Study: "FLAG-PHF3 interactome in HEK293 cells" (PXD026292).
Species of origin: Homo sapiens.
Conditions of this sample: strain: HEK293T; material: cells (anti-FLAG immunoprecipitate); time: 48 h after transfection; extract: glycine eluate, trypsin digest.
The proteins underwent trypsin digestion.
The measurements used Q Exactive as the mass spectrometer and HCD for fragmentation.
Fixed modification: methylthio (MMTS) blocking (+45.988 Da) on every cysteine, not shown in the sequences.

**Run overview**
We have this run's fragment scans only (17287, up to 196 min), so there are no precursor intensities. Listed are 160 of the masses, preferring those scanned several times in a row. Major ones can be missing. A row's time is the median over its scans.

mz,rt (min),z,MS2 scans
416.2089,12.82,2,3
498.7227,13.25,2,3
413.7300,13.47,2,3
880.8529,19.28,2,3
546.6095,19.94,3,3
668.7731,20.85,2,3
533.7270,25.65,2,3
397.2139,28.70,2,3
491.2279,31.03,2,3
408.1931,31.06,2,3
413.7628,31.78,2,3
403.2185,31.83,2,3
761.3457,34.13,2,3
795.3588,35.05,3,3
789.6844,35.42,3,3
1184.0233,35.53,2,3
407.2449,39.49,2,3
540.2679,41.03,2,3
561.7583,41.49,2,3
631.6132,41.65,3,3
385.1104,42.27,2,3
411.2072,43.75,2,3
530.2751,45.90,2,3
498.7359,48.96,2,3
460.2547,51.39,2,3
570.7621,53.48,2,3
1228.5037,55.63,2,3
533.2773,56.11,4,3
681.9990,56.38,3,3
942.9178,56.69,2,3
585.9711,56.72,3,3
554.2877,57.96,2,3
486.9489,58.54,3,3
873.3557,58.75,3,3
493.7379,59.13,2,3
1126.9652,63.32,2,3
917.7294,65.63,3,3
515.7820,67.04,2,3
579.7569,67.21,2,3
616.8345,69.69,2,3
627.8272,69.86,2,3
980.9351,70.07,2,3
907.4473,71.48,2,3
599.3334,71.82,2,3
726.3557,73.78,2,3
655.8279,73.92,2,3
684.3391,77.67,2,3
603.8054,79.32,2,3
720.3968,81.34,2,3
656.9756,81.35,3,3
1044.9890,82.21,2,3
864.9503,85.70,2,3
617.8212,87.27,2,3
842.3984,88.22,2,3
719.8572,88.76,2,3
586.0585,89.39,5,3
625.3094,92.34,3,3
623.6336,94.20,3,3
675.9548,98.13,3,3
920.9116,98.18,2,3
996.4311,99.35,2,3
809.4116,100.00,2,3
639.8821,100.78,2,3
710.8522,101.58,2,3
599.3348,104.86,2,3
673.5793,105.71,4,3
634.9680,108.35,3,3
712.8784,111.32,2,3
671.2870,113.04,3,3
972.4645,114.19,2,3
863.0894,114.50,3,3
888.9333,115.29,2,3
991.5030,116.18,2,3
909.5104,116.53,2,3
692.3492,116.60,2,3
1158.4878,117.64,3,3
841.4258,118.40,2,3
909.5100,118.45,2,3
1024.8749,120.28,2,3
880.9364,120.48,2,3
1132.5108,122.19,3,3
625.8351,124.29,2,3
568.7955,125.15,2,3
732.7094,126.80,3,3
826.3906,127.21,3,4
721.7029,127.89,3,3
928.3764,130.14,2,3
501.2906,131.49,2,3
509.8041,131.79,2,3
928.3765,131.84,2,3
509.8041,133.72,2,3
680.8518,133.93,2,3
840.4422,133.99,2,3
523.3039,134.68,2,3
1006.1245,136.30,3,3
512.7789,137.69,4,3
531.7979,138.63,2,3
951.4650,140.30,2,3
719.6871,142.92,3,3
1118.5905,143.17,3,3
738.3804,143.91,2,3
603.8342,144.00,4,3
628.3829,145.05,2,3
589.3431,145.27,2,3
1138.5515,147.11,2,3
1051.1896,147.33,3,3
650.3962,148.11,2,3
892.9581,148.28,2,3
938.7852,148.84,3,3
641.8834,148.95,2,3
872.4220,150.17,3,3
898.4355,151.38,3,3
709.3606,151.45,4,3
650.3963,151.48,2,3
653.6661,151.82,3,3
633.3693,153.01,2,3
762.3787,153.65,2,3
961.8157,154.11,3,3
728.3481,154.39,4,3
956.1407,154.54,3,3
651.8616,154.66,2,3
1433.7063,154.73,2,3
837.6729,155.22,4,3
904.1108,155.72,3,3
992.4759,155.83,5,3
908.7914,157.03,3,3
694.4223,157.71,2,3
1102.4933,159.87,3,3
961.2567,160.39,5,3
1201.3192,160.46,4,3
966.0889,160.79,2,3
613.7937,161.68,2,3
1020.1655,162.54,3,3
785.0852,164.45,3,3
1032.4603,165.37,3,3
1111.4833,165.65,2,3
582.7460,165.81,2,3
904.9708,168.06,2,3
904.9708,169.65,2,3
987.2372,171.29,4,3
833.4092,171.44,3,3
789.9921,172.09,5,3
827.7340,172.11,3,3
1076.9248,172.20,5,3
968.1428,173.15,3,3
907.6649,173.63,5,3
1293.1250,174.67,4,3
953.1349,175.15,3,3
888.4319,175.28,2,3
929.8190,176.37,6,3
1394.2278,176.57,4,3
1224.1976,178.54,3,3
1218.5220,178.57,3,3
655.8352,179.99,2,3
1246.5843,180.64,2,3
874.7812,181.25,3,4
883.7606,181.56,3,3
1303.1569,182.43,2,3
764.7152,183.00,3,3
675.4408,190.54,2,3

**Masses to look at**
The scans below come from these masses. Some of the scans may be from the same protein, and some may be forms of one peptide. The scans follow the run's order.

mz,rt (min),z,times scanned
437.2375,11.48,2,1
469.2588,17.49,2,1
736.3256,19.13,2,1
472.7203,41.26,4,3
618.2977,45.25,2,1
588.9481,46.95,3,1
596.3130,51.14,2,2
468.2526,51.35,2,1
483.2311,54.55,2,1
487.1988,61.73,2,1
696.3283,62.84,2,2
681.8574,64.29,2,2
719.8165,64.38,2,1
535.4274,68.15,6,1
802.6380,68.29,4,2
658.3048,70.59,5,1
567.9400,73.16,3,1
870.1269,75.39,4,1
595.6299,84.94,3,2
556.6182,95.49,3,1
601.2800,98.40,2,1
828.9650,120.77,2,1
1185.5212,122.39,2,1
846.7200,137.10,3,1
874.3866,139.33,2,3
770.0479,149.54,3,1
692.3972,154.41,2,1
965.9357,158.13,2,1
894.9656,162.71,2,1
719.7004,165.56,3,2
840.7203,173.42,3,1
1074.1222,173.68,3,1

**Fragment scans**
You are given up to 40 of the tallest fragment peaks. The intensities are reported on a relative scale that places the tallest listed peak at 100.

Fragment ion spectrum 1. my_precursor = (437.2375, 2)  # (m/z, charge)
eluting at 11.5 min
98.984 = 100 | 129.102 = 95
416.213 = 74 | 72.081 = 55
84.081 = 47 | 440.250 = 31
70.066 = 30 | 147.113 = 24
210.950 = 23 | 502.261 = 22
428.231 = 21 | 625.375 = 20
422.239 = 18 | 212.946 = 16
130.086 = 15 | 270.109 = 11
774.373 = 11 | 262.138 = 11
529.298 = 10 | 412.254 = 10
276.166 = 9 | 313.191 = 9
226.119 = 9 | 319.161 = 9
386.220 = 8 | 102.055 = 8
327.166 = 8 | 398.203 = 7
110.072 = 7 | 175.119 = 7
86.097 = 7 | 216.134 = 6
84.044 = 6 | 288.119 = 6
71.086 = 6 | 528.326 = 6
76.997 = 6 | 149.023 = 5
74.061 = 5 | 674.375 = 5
Identified fragments: y1+ at 147.113 | y2+ at 262.138 | y3+ at 319.161 | y4+ at 416.213 | y5+ at 529.298 | y1-H2O+ at 129.102 | y1-NH3+ at 130.086 | y4-H2O+ at 398.203 | b3-H2O+ at 327.166 | b4-H2O+ at 440.250 | a1+ at 102.055 | p-H2O++ at 428.231 | int PGD at 270.109 | imm P at 70.066 | imm E-H2O at 84.044 | imm K-NH3 at 84.081 | imm L/I at 86.097
Interpretation: ESKLPGDK - 0.99

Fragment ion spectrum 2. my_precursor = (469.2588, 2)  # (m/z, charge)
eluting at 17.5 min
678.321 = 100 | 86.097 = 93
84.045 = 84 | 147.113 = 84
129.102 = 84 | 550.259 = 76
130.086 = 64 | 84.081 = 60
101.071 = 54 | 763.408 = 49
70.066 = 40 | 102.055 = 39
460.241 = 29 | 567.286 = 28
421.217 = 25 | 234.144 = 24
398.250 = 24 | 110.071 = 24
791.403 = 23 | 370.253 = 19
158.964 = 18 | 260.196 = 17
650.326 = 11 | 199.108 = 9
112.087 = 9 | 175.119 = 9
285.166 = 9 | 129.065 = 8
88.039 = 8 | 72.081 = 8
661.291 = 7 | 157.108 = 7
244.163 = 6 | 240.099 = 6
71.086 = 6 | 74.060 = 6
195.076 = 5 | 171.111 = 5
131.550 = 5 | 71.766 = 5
Identified fragments: y1+ at 147.113 | y2+ at 260.196 | b3+ at 421.217 | b4+ at 550.259 | b5+ at 678.321 | b6+ at 791.403 | y1-H2O+ at 129.102 | y1-NH3+ at 130.086 | b5-NH3+ at 661.291 | a5+ at 650.326 | a6+ at 763.408 | imm T at 74.060 | imm E-H2O at 84.045 | imm K-NH3 at 84.081 | imm L/I at 86.097 | imm Q at 101.071 | imm E at 102.055 | imm R-NH3 at 112.087
Interpretation: RTYEQIK - 0.95

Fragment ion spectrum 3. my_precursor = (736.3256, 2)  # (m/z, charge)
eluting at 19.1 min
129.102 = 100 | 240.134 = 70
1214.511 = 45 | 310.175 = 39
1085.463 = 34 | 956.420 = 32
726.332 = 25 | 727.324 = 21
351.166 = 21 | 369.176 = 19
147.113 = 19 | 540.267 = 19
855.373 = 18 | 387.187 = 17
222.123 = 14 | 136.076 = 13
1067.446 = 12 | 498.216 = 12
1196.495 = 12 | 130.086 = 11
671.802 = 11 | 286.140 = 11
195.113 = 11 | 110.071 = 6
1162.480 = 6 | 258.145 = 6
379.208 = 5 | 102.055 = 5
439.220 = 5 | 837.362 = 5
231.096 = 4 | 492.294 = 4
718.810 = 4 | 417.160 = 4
Identified fragments: y1+ at 147.113 | y2+ at 310.175 | y3+ at 439.220 | y4+ at 540.267 | y6+ at 726.332 | y7+ at 855.373 | y8+ at 956.420 | y9+ at 1085.463 | y10+ at 1214.511 | y11++ at 671.802 | b2+ at 258.145 | b3+ at 387.187 | b10+ at 1162.480 | y1-H2O+ at 129.102 | y1-NH3+ at 130.086 | y7-H2O+ at 837.362 | y9-H2O+ at 1067.446 | y10-H2O+ at 1196.495 | b2-H2O+ at 240.134 | b3-H2O+ at 369.176 | b4-H2O+ at 498.216 | a1+ at 102.055 | p-H2O++ at 727.324 | int ET at 231.096 | int ETEG at 417.160 | imm Y at 136.076
Interpretation: EKEETEGETEYK - 0.99

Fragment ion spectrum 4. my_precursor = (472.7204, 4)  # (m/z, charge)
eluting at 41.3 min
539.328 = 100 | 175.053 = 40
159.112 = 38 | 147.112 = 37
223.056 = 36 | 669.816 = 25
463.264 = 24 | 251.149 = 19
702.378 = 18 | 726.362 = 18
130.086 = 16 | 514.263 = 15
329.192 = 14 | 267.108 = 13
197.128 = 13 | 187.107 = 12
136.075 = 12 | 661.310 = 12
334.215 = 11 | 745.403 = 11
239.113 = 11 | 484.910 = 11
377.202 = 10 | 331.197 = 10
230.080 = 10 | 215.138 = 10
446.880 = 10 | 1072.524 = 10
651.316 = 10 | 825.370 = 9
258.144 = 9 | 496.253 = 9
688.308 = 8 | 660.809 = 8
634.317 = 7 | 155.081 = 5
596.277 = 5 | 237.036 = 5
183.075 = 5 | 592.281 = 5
Identified fragments: y1+ at 147.112 | y3+ at 377.202 | y4+ at 514.263 | y5+ at 651.316 | y9+ at 1072.524 | y11++ at 669.816 | y11+++ at 446.880 | y12++ at 726.362 | y15+++ at 596.277 | y1-NH3+ at 130.086 | y2-H2O+ at 258.144 | y4-H2O+ at 496.253 | y10-H2O++ at 592.281 | y11-H2O++ at 660.809 | a2+ at 223.056 | y11-H2O++ 13C at 661.310
Interpretation: TCSVLHEGLHNHHTEK - 0.99

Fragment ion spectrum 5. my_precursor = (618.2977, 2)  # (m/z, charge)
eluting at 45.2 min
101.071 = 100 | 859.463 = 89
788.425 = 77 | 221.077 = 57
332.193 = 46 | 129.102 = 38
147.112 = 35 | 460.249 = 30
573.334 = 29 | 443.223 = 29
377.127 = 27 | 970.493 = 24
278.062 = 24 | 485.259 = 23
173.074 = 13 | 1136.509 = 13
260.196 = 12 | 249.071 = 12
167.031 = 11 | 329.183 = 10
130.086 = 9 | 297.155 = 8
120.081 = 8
Identified fragments: y1+ at 147.112 | y3+ at 332.193 | y4+ at 460.249 | y5+ at 573.334 | y7+ at 788.425 | y8+ at 859.463 | y10+ at 1136.509 | b2+ at 249.071 | b3+ at 377.127 | y1-H2O+ at 129.102 | y1-NH3+ at 130.086 | y4-NH3+ at 443.223 | y9-NH3+ at 970.493 | y9-H2O++ at 485.259 | a2+ at 221.077 | int CQ at 278.062 | int SQL at 329.183 | imm Q at 101.071
Interpretation: VCQASQLQGQK - 0.99

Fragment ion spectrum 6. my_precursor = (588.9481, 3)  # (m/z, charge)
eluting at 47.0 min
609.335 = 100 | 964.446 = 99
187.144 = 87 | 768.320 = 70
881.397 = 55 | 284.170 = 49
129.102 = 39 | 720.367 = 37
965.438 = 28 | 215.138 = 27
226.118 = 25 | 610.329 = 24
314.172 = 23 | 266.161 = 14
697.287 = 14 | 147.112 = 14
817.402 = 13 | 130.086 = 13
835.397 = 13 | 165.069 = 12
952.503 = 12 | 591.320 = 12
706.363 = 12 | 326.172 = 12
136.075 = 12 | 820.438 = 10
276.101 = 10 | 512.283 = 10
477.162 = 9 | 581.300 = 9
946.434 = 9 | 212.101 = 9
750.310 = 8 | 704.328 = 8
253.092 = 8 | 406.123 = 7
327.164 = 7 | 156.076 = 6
Identified fragments: y1+ at 147.112 | y2+ at 284.170 | y4+ at 512.283 | y5+ at 609.335 | b5+ at 697.287 | b6+ at 768.320 | b7+ at 881.397 | y1-H2O+ at 129.102 | y1-NH3+ at 130.086 | y2-H2O+ at 266.161 | y5-H2O+ at 591.320 | y6-NH3+ at 720.367 | b6-H2O+ at 750.310 | b7-CH4SO+ at 817.402 | b8-CH4SO+ at 964.446 | int QP at 226.118 | int DH at 253.092 | int M[Oxidation]Q at 276.101 | int EAI at 314.172 | int PLD at 326.172 | int M[Oxidation]EE at 406.123 | int M[Oxidation]EEA at 477.162 | imm Y at 136.075
Interpretation: KYM[Oxidation]EEAIM[Oxidation]QPLDHK - 0.99

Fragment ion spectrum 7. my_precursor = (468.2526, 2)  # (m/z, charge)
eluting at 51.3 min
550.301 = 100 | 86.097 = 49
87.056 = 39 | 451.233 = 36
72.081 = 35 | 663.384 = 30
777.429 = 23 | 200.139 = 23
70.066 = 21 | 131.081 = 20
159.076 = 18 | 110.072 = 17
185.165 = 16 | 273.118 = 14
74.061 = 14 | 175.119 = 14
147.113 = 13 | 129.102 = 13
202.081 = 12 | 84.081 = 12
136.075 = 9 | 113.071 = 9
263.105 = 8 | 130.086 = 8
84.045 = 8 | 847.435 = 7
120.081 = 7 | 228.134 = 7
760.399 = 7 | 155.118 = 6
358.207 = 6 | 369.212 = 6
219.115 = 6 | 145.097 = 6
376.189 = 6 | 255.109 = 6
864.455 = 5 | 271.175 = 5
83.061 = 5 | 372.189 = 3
Identified fragments: y1+ at 175.119 | y3+ at 451.233 | y4+ at 550.301 | y5+ at 663.384 | y6+ at 777.429 | y7+ at 864.455 | b2+ at 159.076 | b3+ at 273.118 | y2-NH3+ at 271.175 | y6-NH3+ at 760.399 | y7-NH3+ at 847.435 | b3-H2O+ at 255.109 | a2+ at 131.081 | int NI-CO at 200.139 | int SN at 202.081 | int NI at 228.134 | int VM[Dioxidation] at 263.105 | int IVM[Dioxidation] at 376.189 | imm V at 72.081 | imm L/I at 86.097 | imm N at 87.056
Interpretation: ASNIVM[Dioxidation]LR - 0.90

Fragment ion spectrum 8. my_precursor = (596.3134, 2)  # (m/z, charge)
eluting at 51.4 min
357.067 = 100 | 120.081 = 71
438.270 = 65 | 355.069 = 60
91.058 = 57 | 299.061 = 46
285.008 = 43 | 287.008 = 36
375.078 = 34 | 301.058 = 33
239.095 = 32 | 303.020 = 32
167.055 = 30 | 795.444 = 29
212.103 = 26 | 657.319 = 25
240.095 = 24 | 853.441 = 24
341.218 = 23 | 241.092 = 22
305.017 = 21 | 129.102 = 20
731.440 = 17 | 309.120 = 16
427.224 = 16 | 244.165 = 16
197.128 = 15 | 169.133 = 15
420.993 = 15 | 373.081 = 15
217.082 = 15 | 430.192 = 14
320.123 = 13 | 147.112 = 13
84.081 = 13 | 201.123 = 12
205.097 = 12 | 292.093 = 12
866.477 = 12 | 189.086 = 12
Identified fragments: y1+ at 147.112 | y2+ at 244.165 | y3+ at 341.218 | y4+ at 438.270 | y7+ at 795.444 | y8+ at 866.477 | b2+ at 212.103 | y1-H2O+ at 129.102 | y7-CH4SO+ at 731.440 | b3-NH3+ at 309.120 | imm K-NH3 at 84.081
Interpretation: NPNAPM[Oxidation]LPPPK - 0.99

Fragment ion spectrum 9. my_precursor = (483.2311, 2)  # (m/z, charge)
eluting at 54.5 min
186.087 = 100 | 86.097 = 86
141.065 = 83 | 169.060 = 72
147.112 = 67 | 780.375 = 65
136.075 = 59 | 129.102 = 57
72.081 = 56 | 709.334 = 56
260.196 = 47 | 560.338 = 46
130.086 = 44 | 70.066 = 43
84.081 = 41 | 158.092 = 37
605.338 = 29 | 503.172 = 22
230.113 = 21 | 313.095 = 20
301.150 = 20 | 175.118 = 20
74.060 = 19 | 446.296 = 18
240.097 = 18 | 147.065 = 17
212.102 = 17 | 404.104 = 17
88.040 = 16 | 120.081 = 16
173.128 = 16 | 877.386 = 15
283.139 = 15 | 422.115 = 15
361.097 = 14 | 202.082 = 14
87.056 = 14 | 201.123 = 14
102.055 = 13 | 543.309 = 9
Identified fragments: y1+ at 147.112 | y2+ at 260.196 | y4+ at 446.296 | y5+ at 560.338 | y6+ at 709.334 | y7+ at 780.375 | b2+ at 186.087 | y1-H2O+ at 129.102 | y1-NH3+ at 130.086 | y5-NH3+ at 543.309 | y8-NH3+ at 877.386 | b2-NH3+ at 169.060 | b3-NH3+ at 240.097 | a2+ at 158.092 | int NS at 202.082 | int NSV-H2O at 283.139 | int NSV at 301.150 | int ACNS at 422.115 | imm V at 72.081 | imm K-NH3 at 84.081 | imm L/I at 86.097 | imm N at 87.056
Interpretation: ANACNSVIK - 0.99

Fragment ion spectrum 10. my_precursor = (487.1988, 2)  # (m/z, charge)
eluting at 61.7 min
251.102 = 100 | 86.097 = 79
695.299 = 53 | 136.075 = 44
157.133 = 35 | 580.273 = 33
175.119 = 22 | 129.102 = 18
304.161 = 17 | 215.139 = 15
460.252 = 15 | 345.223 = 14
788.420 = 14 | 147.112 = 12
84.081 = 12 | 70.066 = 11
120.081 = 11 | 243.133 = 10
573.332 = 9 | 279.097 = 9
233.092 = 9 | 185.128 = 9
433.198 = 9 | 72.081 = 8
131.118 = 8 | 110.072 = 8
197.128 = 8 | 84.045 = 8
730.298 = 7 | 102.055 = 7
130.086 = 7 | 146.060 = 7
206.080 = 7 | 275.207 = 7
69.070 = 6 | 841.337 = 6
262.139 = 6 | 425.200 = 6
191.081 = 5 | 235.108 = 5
Identified fragments: y1+ at 175.119 | y2+ at 304.161 | y4+ at 580.273 | y5+ at 695.299 | b2+ at 279.097 | y6-NH3+ at 841.337 | a2+ at 251.102 | imm E-H2O at 84.045 | imm E at 102.055 | imm F at 120.081 | imm Y at 136.075
Interpretation: DYDFEER - 0.99

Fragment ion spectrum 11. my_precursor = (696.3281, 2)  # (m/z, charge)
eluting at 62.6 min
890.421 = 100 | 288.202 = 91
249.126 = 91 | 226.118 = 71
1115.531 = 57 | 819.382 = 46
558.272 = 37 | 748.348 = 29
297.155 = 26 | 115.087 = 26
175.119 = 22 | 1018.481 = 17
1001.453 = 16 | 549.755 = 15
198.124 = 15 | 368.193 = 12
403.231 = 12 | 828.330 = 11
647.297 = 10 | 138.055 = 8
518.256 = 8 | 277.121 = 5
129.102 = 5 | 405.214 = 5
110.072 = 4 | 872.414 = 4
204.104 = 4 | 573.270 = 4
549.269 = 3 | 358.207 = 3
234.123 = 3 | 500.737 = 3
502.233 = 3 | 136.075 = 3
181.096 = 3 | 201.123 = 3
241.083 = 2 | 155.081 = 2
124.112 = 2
Identified fragments: y1+ at 175.119 | y2+ at 288.202 | y3+ at 403.231 | y4+ at 518.256 | y5+ at 647.297 | y6+ at 748.348 | y7+ at 819.382 | y8+ at 890.421 | y9+ at 1018.481 | y10+ at 1115.531 | y10++ at 558.272 | b2+ at 277.121 | b4+ at 502.233 | b5+ at 573.270 | y8-H2O+ at 872.414 | y9-NH3+ at 1001.453 | y9-H2O++ at 500.737 | y10-H2O++ at 549.269 | y10-NH3++ at 549.755 | a2+ at 249.126 | int PQ-CO at 198.124 | int PQ at 226.118 | int PQA at 297.155 | int PQAA at 368.193
Interpretation: M[Dioxidation]LPQAATEDDIR - 0.85

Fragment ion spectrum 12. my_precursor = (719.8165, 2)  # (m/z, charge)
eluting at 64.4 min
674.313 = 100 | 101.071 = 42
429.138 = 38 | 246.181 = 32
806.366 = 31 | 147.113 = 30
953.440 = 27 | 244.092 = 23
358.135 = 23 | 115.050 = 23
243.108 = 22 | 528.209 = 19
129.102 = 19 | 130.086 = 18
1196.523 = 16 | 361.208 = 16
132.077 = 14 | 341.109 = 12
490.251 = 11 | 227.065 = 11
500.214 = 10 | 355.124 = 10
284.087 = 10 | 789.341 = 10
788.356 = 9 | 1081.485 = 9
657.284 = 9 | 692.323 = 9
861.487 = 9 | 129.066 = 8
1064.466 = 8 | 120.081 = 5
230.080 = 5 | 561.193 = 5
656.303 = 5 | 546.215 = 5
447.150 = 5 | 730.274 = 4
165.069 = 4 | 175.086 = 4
Identified fragments: y1+ at 147.113 | y2+ at 246.181 | y3+ at 361.208 | y4+ at 490.251 | y5+ at 692.323 | y6+ at 806.366 | y7+ at 953.440 | y8+ at 1081.485 | y9+ at 1196.523 | b2+ at 115.050 | b3+ at 243.108 | b4+ at 358.135 | y1-H2O+ at 129.102 | y1-NH3+ at 130.086 | y5-H2O+ at 674.313 | y6-H2O+ at 788.356 | y6-NH3+ at 789.341 | y8-NH3+ at 1064.466 | b4-NH3+ at 341.109 | b7-NH3+ at 730.274 | int QD at 244.092 | int W[Oxidation]ED-H2O at 429.138 | int W[Oxidation]ED at 447.150 | int NW[Oxidation]ED at 561.193 | imm Q at 101.071 | imm F at 120.081
Interpretation: GGQDQFNW[Oxidation]EDVK - 0.90

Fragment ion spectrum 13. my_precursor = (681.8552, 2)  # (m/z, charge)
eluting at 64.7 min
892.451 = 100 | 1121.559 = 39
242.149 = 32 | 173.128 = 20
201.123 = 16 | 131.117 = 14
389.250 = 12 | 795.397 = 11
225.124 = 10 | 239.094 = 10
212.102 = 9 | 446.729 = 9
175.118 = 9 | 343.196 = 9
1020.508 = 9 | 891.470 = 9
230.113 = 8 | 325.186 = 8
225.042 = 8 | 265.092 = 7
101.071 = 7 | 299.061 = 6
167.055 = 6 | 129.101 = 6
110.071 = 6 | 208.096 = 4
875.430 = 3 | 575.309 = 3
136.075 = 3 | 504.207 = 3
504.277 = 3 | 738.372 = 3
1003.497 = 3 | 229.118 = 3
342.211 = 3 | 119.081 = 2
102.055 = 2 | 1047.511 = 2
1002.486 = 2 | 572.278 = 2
Identified fragments: none made
Interpretation: unassigned

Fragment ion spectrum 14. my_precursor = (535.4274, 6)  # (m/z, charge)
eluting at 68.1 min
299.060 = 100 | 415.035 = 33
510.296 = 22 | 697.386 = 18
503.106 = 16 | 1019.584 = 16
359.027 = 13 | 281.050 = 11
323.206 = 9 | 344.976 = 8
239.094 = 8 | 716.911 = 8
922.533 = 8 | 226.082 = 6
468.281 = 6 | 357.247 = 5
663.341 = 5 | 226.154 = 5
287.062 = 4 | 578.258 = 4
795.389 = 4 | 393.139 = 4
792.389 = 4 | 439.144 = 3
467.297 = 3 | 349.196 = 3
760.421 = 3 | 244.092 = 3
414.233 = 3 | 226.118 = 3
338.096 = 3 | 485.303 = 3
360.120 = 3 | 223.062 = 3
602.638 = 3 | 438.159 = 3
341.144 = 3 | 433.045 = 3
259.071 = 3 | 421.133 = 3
Identified fragments: y3+ at 357.247 | y4+ at 485.303 | y6+ at 697.386 | y6++ at 349.196 | y8+ at 922.533 | y9+ at 1019.584 | y9++ at 510.296 | y13++ at 716.911 | y14++ at 760.421 | y16+++ at 602.638 | y4-H2O+ at 467.297 | y4-NH3+ at 468.281 | int KPP at 323.206 | int PDQ at 341.144 | int PTSK at 414.233 | int PPKPDQ at 663.341
Interpretation: SLENETLNKEEDCHSPTSKPPKPDQPLK - 0.90

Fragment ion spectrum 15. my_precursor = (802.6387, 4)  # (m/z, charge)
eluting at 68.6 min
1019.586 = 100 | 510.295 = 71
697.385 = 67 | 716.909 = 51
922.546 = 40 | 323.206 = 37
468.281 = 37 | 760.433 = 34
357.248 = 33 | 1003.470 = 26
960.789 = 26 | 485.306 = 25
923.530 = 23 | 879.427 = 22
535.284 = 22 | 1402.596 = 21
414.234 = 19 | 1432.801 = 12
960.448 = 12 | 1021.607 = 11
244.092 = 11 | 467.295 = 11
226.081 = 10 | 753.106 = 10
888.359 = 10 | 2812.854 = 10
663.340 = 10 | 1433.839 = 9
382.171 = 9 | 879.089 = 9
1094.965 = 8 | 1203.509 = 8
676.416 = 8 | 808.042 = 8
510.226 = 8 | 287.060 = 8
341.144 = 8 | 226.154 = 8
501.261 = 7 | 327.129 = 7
The same neutral mass as scan 14, at another charge and at about the same time. Recurring here: scan 14's y3+, y4+, y6+, y9+, y9++, y13++ and y14++.
Identified fragments: y3+ at 357.248 | y4+ at 485.306 | y6+ at 697.385 | y9+ at 1019.586 | y9++ at 510.295 | y13+ at 1432.801 | y13++ at 716.909 | y14++ at 760.433 | y23+++ at 879.089 | b15++ at 888.359 | b19++ at 1094.965 | y4-H2O+ at 467.295 | y4-NH3+ at 468.281 | int EN-H2O at 226.081 | int KP at 226.154 | int EN at 244.092 | int CH at 287.060 | int KPP at 323.206 | int PDQ at 341.144 | int PTSK at 414.234 | int PPKPD at 535.284 | int PPKPDQ at 663.340 | y23+++ 13C at 879.427
Interpretation: SLENETLNKEEDCHSPTSKPPKPDQPLK - 0.90

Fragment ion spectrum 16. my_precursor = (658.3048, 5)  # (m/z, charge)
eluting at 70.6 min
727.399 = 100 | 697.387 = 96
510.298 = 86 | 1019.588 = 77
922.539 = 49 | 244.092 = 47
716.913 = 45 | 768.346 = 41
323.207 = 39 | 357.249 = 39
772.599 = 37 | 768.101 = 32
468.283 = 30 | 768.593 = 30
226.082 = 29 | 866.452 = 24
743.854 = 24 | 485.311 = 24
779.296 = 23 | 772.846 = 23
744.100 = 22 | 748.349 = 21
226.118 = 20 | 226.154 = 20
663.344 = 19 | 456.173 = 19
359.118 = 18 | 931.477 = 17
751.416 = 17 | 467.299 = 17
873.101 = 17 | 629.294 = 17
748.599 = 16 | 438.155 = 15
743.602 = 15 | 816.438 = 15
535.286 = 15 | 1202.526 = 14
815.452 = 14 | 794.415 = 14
Compared with scan 15, this peptide measures about 79.96 Da heavier. Recurring here: that scan's y3+, y4+, y6+, y9+, y9++ and y13++.
Identified fragments: y3+ at 357.249 | y4+ at 485.311 | y6+ at 697.387 | y8+ at 922.539 | y9+ at 1019.588 | y9++ at 510.298 | y13++ at 716.913 | y16+++ at 629.294 | y4-H2O+ at 467.299 | y4-NH3+ at 468.283 | y14-H3PO4++ at 751.416 | int KPP at 323.207 | int PPKPD at 535.286 | int PPKPDQ at 663.344
Interpretation: SLENETLNKEEDCHS[Phospho]PTSKPPKPDQPLK - 0.55; else S[Phospho]LENETLNKEEDCHSPTSKPPKPDQPLK - 0.15
Too few site-determining ions to place the modification firmly.

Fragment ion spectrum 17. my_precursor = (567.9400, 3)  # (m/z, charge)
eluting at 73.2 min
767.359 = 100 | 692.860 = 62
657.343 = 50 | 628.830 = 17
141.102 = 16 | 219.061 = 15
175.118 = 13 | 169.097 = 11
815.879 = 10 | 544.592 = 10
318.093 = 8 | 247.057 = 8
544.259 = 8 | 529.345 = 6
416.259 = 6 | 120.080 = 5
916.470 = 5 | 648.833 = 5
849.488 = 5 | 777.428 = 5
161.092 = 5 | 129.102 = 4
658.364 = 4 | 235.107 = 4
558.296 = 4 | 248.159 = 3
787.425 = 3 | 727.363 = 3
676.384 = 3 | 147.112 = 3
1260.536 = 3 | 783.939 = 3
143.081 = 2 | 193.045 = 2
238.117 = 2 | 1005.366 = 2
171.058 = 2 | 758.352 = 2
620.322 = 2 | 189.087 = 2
Identified fragments: y1+ at 175.118 | y4+ at 416.259 | y5+ at 529.345 | y7+ at 787.425 | y8+ at 916.470 | y11++ at 628.830 | y12++ at 657.343 | y13++ at 692.860 | y14++ at 767.359 | y15++ at 815.879 | y15+++ at 544.259 | b2+ at 169.097 | b3+ at 318.093 | y11-NH3++ at 620.322 | y12-NH3++ at 648.833 | y14-H2O++ at 758.352 | a2+ at 141.102 | int AA at 143.081 | int PC-CO at 219.061 | int PC at 247.057 | y15+++ 13C at 544.592
Interpretation: APCAGPSREEELAAVR - 0.99

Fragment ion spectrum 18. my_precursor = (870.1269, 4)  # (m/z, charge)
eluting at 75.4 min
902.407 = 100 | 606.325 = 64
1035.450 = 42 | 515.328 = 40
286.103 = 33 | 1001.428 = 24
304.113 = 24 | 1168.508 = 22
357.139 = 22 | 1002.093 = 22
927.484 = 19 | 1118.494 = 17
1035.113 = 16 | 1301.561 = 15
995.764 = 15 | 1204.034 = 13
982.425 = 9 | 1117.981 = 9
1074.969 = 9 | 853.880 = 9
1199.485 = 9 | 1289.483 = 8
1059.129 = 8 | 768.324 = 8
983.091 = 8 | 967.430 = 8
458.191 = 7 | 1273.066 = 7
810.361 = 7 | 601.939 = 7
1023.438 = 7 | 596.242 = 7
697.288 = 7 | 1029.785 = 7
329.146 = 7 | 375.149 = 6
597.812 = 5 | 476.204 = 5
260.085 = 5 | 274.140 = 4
Identified fragments: y4+ at 515.328 | y8+ at 927.484 | y10++ at 606.325 | y14++ at 810.361 | y15++ at 853.880 | y16++ at 902.407 | y16+++ at 601.939 | y20++ at 1117.981 | y21++ at 1168.508 | y22++ at 1204.034 | y28+++ at 982.425 | y29+++ at 1001.428 | y30+++ at 1035.113 | b3+ at 304.113 | b4+ at 375.149 | y10-NH3++ at 597.812 | b3-H2O+ at 286.103 | b4-H2O+ at 357.139 | b5-H2O+ at 458.191 | int TAT at 274.140 | y30+++ 13C at 1035.450
Interpretation: SDTATGGESAGHATSSQEPSGCSDQRPAEDLNIR - 0.90

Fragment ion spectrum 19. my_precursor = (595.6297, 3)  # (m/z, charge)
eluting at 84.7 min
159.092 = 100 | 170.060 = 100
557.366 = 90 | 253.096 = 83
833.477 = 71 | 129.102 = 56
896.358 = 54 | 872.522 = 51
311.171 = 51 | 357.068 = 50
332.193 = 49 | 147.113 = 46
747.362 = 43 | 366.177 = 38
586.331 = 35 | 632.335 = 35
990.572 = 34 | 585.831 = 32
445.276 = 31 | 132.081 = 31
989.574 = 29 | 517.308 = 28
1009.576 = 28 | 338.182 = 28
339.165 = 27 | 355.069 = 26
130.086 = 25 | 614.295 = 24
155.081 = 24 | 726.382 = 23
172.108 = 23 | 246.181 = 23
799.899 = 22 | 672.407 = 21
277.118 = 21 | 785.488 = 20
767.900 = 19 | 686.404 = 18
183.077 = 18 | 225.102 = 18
Identified fragments: y1+ at 147.113 | y3+ at 332.193 | y4+ at 445.276 | y6+ at 672.407 | y7+ at 785.488 | y8+ at 872.522 | y9+ at 1009.576 | y13++ at 726.382 | y14++ at 799.899 | y1-H2O+ at 129.102 | y1-NH3+ at 130.086 | y14-CH4SO++ at 767.900 | int HSL at 338.182 | imm W at 159.092
Interpretation: WM[Oxidation]EANQHSLNILGQK - 0.99

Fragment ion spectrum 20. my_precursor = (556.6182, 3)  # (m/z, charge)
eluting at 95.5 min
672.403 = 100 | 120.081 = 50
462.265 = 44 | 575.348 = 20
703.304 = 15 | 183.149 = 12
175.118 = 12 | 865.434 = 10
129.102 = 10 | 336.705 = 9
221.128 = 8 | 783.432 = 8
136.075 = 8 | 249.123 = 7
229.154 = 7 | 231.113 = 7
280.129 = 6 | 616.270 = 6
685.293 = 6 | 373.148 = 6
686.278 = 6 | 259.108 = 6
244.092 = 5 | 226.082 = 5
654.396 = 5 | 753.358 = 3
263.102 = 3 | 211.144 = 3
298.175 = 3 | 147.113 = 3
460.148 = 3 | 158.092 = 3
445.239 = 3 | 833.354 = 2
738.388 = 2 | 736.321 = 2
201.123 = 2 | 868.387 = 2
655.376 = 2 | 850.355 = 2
Identified fragments: y1+ at 175.118 | y4+ at 462.265 | y5+ at 575.348 | y6+ at 672.403 | y6++ at 336.705 | b2+ at 244.092 | b7+ at 868.387 | y1-NH3+ at 158.092 | y4-NH3+ at 445.239 | y6-H2O+ at 654.396 | y6-NH3+ at 655.376 | y7-NH3+ at 783.432 | b2-H2O+ at 226.082 | b3-H2O+ at 373.148 | b5-H2O+ at 616.270 | b6-H2O+ at 703.304 | int PI-CO at 183.149 | int IS at 201.123 | int PI at 211.144 | int PIS at 298.175 | imm F at 120.081
Interpretation: ENFKN[Deamidated]SFQPISSLR - 0.90

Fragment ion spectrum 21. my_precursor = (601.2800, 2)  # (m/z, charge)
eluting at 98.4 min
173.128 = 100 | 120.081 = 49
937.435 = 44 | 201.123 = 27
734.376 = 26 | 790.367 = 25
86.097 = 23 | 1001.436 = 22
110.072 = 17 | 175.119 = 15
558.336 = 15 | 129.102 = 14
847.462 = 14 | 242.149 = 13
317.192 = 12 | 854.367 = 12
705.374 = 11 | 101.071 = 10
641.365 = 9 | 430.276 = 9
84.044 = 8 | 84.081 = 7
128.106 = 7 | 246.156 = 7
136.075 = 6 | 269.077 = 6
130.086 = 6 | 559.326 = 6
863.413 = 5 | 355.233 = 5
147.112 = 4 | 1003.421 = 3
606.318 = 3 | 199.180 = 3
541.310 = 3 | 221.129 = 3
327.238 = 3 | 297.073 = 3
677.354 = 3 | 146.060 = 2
Identified fragments: y1+ at 175.119 | y2+ at 246.156 | y3+ at 317.192 | y4+ at 430.276 | y5+ at 558.336 | y6+ at 705.374 | y7+ at 854.367 | y8+ at 1001.436 | b2+ at 201.123 | y5-NH3+ at 541.310 | y7-CH4SO+ at 790.367 | y8-CH4SO+ at 937.435 | a2+ at 173.128 | int QL at 242.149 | int FC-CO at 269.077 | int FC at 297.073 | imm Q-NH3 at 84.044 | imm L/I at 86.097 | imm Q at 101.071 | imm F at 120.081
Interpretation: TVFCM[Oxidation]QLAAR - 0.99

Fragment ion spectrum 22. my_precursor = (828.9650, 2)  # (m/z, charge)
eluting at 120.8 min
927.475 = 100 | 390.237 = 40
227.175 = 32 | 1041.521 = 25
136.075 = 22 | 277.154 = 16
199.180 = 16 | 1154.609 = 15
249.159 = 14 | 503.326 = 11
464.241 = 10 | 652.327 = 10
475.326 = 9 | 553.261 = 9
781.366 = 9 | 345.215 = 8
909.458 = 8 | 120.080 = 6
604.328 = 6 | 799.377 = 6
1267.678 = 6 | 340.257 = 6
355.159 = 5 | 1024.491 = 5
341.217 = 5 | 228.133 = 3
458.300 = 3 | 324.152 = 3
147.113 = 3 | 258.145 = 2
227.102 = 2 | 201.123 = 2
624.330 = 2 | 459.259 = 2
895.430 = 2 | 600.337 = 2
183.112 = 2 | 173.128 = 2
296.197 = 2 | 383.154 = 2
Identified fragments: y1+ at 147.113 | y5+ at 604.328 | y8+ at 927.475 | y8++ at 464.241 | y9+ at 1041.521 | y10+ at 1154.609 | y11+ at 1267.678 | b2+ at 227.175 | b3+ at 390.237 | b4+ at 503.326 | y2-H2O+ at 258.145 | y8-H2O+ at 909.458 | y9-NH3+ at 1024.491 | a2+ at 199.180 | a4+ at 475.326 | int PE at 227.102 | int LN at 228.133 | int LY-CO at 249.159 | int LY at 277.154 | int PPE at 324.152 | int ILN at 341.217 | int PPETQ at 553.261 | int PPETQV at 652.327 | imm Y at 136.075
Interpretation: LLYILNPPETQVEK - 0.99

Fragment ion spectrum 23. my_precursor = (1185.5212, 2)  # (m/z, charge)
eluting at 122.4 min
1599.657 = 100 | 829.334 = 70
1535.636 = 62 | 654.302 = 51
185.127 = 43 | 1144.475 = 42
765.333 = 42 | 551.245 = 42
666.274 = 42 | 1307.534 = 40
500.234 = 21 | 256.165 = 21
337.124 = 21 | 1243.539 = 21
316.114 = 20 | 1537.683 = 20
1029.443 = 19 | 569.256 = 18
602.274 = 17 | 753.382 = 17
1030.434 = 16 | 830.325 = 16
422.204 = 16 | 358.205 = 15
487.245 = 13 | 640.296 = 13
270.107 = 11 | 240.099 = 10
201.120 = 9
Identified fragments: y3+ at 422.204 | y4+ at 551.245 | y5+ at 666.274 | y6+ at 829.334 | y8+ at 1029.443 | y9+ at 1144.475 | y10+ at 1307.534 | y12+ at 1599.657 | b2+ at 185.127 | b3+ at 256.165 | b5+ at 500.234 | y3-CH4SO+ at 358.205 | y4-CH4SO+ at 487.245 | y5-CH4SO+ at 602.274 | y6-CH4SO+ at 765.333 | y10-CH4SO+ at 1243.539 | y12-CH4SO+ at 1535.636 | b7-H2O+ at 654.302 | b8-H2O+ at 753.382 | int TV at 201.120 | int AED at 316.114
Interpretation: ALAEDATVYEYDSIYDEM[Oxidation]QK - 0.99

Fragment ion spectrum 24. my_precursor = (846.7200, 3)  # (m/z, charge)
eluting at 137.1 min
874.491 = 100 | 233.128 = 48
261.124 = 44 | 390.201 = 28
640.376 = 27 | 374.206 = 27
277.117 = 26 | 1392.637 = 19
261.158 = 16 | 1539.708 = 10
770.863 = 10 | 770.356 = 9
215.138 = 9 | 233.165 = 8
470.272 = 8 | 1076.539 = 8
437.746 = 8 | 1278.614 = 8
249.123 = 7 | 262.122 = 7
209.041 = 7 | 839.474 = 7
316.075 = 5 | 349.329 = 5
Identified fragments: y4+ at 470.272 | y6+ at 640.376 | y8+ at 874.491 | y8++ at 437.746 | y10+ at 1076.539 | y12+ at 1278.614 | y13+ at 1392.637 | y14+ at 1539.708 | y14++ at 770.356 | b3-H2O+ at 316.075 | a2+ at 209.041 | int PY-CO at 233.128 | int LF-CO at 233.165 | int FE-CO at 249.123 | int PY at 261.124 | int LF at 261.158 | int FE at 277.117 | int PYL at 374.206 | int LFE at 390.201 | y14++ 13C at 770.863
Interpretation: CSPYLFEIFNSDSDPHGISHVK - 0.90

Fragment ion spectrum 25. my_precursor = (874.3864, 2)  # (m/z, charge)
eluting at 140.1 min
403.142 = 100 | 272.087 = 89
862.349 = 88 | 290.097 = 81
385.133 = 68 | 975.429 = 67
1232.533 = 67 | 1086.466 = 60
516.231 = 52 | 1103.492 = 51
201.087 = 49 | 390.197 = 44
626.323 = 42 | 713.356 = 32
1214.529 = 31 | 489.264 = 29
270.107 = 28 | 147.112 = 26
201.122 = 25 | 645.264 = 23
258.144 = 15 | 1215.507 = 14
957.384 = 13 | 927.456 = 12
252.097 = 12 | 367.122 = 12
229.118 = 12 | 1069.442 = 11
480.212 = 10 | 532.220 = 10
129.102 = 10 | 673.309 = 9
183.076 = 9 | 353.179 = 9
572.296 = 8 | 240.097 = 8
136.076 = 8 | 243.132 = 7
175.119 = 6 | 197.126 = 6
Identified fragments: y1+ at 147.112 | y3+ at 390.197 | y4+ at 489.264 | y5+ at 626.323 | y6+ at 713.356 | y7+ at 862.349 | y8+ at 975.429 | y9+ at 1103.492 | y10+ at 1232.533 | y11++ at 673.309 | b2+ at 201.087 | b4+ at 403.142 | b5+ at 516.231 | b6+ at 645.264 | y1-H2O+ at 129.102 | y2-H2O+ at 258.144 | y9-NH3+ at 1086.466 | y10-H2O+ at 1214.529 | y10-NH3+ at 1215.507 | b2-H2O+ at 183.076 | b3-H2O+ at 270.107 | b4-H2O+ at 385.133 | int DL-CO at 201.122 | int DL at 229.118 | int LE at 243.132 | int SSD-H2O at 272.087 | int SSD at 290.097
Interpretation: [Acetyl]-ASSDLEQLCSHVNEK - 0.99

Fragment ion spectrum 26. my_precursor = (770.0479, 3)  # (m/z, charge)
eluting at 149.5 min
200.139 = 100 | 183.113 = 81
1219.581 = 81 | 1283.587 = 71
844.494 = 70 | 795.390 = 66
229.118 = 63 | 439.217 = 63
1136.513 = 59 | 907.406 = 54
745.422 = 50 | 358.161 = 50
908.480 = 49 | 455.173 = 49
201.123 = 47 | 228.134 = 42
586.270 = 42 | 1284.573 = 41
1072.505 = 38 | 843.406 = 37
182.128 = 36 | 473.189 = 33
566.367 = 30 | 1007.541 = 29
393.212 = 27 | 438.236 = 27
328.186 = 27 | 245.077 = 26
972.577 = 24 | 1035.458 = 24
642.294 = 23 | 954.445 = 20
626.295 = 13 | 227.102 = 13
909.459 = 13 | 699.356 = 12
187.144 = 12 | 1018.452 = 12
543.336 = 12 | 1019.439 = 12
Identified fragments: y5+ at 626.295 | y8+ at 907.406 | y9+ at 1035.458 | y10+ at 1136.513 | y11+ at 1283.587 | y11++ at 642.294 | b2+ at 228.134 | y6-CH4SO+ at 699.356 | y8-CH4SO+ at 843.406 | y11-CH4SO+ at 1219.581 | b4-H2O+ at 438.236 | b4-NH3+ at 439.217 | b7-H2O+ at 795.390 | b8-NH3+ at 909.459 | b9-H2O+ at 1007.541 | b19-H2O++ at 1072.505 | a2+ at 200.139 | int LD-CO at 201.123 | int LD at 229.118 | int ED at 245.077 | int VLD at 328.186 | int DLE at 358.161 | int DLED at 473.189
Interpretation: QVLDLEDLVFTQGSHFM[Oxidation]ANK - 0.90

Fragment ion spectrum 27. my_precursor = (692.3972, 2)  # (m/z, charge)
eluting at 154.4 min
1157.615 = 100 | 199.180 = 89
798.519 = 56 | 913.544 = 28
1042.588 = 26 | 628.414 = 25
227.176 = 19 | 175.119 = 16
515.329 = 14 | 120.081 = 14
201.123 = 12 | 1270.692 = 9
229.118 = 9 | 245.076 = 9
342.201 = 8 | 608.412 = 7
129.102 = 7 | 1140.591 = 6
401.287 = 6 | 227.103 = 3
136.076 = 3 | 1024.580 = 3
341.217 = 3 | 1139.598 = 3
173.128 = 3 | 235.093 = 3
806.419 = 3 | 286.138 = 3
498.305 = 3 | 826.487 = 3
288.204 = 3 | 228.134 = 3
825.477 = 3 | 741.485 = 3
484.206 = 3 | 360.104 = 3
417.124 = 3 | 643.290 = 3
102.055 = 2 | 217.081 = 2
Identified fragments: y1+ at 175.119 | y2+ at 288.204 | y3+ at 401.287 | y4+ at 515.329 | y5+ at 628.414 | y7+ at 798.519 | y8+ at 913.544 | y9+ at 1042.588 | y10+ at 1157.615 | y11+ at 1270.692 | b2+ at 227.176 | b3+ at 342.201 | b6+ at 643.290 | y4-NH3+ at 498.305 | y9-H2O+ at 1024.580 | y10-H2O+ at 1139.598 | y10-NH3+ at 1140.591 | a2+ at 199.180 | int ID-CO at 201.123 | int DE-CO at 217.081 | int LN at 228.134 | int ID at 229.118 | int DE at 245.076 | int DGL at 286.138 | int LLN at 341.217 | int DED at 360.104 | int DEDG at 417.124 | imm E at 102.055
Interpretation: IIDEDGLLNLIR - 0.99

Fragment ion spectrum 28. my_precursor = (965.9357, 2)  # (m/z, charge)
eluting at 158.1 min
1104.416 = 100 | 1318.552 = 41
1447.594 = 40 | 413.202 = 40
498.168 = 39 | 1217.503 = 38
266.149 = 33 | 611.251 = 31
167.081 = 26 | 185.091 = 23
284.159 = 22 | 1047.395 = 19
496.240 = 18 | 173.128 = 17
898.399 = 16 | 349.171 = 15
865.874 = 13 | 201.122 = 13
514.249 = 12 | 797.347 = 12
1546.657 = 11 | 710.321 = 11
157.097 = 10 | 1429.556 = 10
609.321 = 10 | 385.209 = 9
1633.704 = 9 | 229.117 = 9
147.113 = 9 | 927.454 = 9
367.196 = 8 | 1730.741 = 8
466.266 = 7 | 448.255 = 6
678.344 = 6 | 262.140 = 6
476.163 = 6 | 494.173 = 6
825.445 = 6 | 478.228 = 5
Identified fragments: y1+ at 147.113 | y2+ at 262.140 | y3+ at 349.171 | y4+ at 498.168 | y5+ at 611.251 | y6+ at 710.321 | y7+ at 797.347 | y8+ at 898.399 | y9+ at 1047.395 | y10+ at 1104.416 | y11+ at 1217.503 | y12+ at 1318.552 | y13+ at 1447.594 | y14+ at 1546.657 | y15+ at 1633.704 | y16+ at 1730.741 | y16++ at 865.874 | b2+ at 201.122 | b4+ at 385.209 | b4-H2O+ at 367.196 | b5-H2O+ at 466.266 | a2+ at 173.128 | int PS-CO at 157.097 | int PS-H2O at 167.081 | int PS at 185.091 | int VE at 229.117 | int PSV-H2O at 266.149 | int PSV at 284.159 | int PSVE at 413.202 | int PSVET at 514.249
Interpretation: SLPSVETLGCTSVICSDK - 0.99

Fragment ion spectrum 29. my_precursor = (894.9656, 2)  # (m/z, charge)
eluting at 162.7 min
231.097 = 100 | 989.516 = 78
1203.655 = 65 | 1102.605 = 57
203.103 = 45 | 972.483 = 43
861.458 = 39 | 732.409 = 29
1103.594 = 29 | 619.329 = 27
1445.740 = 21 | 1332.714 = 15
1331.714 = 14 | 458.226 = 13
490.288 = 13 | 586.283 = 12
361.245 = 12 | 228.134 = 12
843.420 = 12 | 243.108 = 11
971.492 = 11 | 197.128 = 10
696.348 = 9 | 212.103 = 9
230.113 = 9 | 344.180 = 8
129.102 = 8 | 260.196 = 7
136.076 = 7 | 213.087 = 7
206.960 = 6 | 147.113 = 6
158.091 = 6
Identified fragments: y1+ at 147.113 | y2+ at 260.196 | y3+ at 361.245 | y4+ at 490.288 | y5+ at 619.329 | y6+ at 732.409 | y7+ at 861.458 | y8+ at 989.516 | y9+ at 1102.605 | y10+ at 1203.655 | y11+ at 1331.714 | y12+ at 1445.740 | b2+ at 231.097 | b3+ at 344.180 | b4+ at 458.226 | b5+ at 586.283 | y1-H2O+ at 129.102 | y8-H2O+ at 971.492 | y8-NH3+ at 972.483 | b2-H2O+ at 213.087 | a2+ at 203.103 | int QT-H2O at 212.103 | int LN at 228.134 | int QT at 230.113 | int NQ at 243.108 | y11+ 13C at 1332.714
Interpretation: TELNQTIQELEETLK - 0.99

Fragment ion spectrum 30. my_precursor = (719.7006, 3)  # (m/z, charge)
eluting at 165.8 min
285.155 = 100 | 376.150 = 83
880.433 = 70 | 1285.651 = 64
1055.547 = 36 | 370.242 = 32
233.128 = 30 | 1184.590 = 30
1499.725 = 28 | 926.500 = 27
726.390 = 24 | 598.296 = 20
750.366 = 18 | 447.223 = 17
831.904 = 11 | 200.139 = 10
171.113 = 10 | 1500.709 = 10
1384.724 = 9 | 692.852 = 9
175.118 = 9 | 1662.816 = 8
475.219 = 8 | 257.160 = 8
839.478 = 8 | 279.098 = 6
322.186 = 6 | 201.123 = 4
Identified fragments: y1+ at 175.118 | y2+ at 322.186 | y4+ at 598.296 | y5+ at 726.390 | y6+ at 839.478 | y7+ at 926.500 | y8+ at 1055.547 | y9+ at 1184.590 | y10+ at 1285.651 | y11+ at 1384.724 | y11++ at 692.852 | y12+ at 1499.725 | y12++ at 750.366 | y13+ at 1662.816 | y13++ at 831.904 | y14++ at 880.433 | b2+ at 171.113 | b3+ at 285.155 | a3+ at 257.160 | int VT at 201.123 | int YD at 279.098 | int PYD at 376.150 | int PYDV at 475.219
Interpretation: LGNLPYDVTEESIKEFFR - 0.99

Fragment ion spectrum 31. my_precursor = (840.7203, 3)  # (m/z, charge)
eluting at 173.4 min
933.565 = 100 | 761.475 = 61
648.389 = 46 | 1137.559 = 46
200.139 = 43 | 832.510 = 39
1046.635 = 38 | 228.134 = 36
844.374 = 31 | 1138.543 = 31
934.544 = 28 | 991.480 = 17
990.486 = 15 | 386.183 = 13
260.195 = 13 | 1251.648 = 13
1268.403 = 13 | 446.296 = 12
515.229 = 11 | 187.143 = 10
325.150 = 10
Identified fragments: y2+ at 260.195 | y4+ at 446.296 | y6+ at 648.389 | y7+ at 761.475 | y8+ at 832.510 | y9+ at 933.565 | y10+ at 1046.635 | b3+ at 386.183 | b4+ at 515.229 | b7+ at 844.374 | b11-H2O+ at 1268.403
Interpretation: TFHETLDCCGSSTLTALTTSVLK - 0.90

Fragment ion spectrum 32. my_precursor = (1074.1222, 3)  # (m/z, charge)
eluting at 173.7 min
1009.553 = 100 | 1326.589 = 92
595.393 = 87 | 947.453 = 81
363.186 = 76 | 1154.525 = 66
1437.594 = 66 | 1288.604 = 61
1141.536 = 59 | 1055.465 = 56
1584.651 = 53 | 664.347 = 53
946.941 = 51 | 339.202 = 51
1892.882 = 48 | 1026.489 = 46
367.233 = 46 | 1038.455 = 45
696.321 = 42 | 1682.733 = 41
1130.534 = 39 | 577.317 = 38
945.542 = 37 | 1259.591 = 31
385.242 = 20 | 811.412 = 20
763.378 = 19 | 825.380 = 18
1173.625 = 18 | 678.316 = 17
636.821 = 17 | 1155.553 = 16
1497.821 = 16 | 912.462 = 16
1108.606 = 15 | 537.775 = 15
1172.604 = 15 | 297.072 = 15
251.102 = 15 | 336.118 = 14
Identified fragments: y3+ at 363.186 | y5+ at 577.317 | y6+ at 664.347 | y7+ at 811.412 | y8+ at 912.462 | y9+ at 1026.489 | y10+ at 1141.536 | y11+ at 1288.604 | y12+ at 1437.594 | y13+ at 1584.651 | b7+ at 696.321 | b8+ at 825.380 | b10+ at 1055.465 | b11+ at 1154.525 | b13+ at 1326.589 | b7-H2O+ at 678.316 | int FC at 297.072 | int GDY at 336.118
Interpretation: SDGVHTVETEVGDYM[Oxidation]FCFDNTFSTISEK - 0.99

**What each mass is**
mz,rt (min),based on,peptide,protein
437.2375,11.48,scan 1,ESKLPGDK,CANX
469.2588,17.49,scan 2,RTYEQIK,RPRD1A
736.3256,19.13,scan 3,EKEETEGETEYK,CIR1
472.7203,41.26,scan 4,TCSVLHEGLHNHHTEK,-
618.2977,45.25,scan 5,VCQASQLQGQK,AKAP1
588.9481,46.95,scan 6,KYM[Oxidation]EEAIM[Oxidation]QPLDHK,PTS
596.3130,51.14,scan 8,NPNAPM[Oxidation]LPPPK,U2SURP
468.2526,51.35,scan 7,ASNIVM[Dioxidation]LR,RBM10
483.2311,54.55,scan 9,ANACNSVIK,ATP2A2
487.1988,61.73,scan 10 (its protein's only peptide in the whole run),DYDFEER,ZMAT2 (rests on one peptide)
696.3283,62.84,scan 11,M[Dioxidation]LPQAATEDDIR,RBM10
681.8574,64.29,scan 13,unassigned,-
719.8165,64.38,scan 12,GGQDQFNW[Oxidation]EDVK,MMTAG2
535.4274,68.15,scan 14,SLENETLNKEEDCHSPTSKPPKPDQPLK,EIF4B
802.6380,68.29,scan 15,SLENETLNKEEDCHSPTSKPPKPDQPLK,EIF4B
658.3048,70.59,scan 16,SLENETLNKEEDCHS[Phospho]PTSKPPKPDQPLK (uncertain),"EIF4B, if the peptide is right"
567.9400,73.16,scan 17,APCAGPSREEELAAVR,MMTAG2
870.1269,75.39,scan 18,SDTATGGESAGHATSSQEPSGCSDQRPAEDLNIR,UBXN4
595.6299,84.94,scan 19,WM[Oxidation]EANQHSLNILGQK,RBM10
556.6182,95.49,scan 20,ENFKN[Deamidated]SFQPISSLR,RBM10
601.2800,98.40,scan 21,TVFCM[Oxidation]QLAAR,RBM39 (or a close relative)
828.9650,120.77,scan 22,LLYILNPPETQVEK,RBBP6
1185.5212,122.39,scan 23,ALAEDATVYEYDSIYDEM[Oxidation]QK,NSRP1
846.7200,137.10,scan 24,CSPYLFEIFNSDSDPHGISHVK,IVNS1ABP
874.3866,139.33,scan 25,[Acetyl]-ASSDLEQLCSHVNEK,SKA1
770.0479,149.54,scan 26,QVLDLEDLVFTQGSHFM[Oxidation]ANK,SNRNP200
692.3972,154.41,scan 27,IIDEDGLLNLIR,RFC1
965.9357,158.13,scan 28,SLPSVETLGCTSVICSDK,ATP2A2 (or a close relative)
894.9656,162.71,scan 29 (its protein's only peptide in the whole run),TELNQTIQELEETLK,HOMER1 (rests on one peptide)
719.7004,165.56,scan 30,LGNLPYDVTEESIKEFFR,EIF4B
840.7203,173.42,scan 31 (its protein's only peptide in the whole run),TFHETLDCCGSSTLTALTTSVLK,CD81 (rests on one peptide)
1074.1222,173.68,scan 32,SDGVHTVETEVGDYM[Oxidation]FCFDNTFSTISEK,TMED5

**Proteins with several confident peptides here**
- Scans 7, 11, 19 and 20: 4 peptides of RNA-binding protein 10 (RBM10, P98175). These scans cover residues 127-146, 187-201 and 667-680 of its 930 residues.
- Scans 9 and 28: 2 peptides of Sarcoplasmic/endoplasmic reticulum calcium ATPase 2 (ATP2A2, P16615). These scans cover residues 335-352 and 468-476 of its 1042 residues. 1 of the peptides could also come from a close relative.
- Scans 12 and 17: 2 peptides of Multiple myeloma tumor-associated protein 2 (MMTAG2, Q9BU76). These scans cover residues 11-22 and 56-71 of its 263 residues.
- Scans 14, 15 and 30: 2 peptides of Eukaryotic translation initiation factor 4B (EIF4B, P23588). These scans cover residues 100-117 and 445-472 of its 611 residues. Scan 16 may belong here too.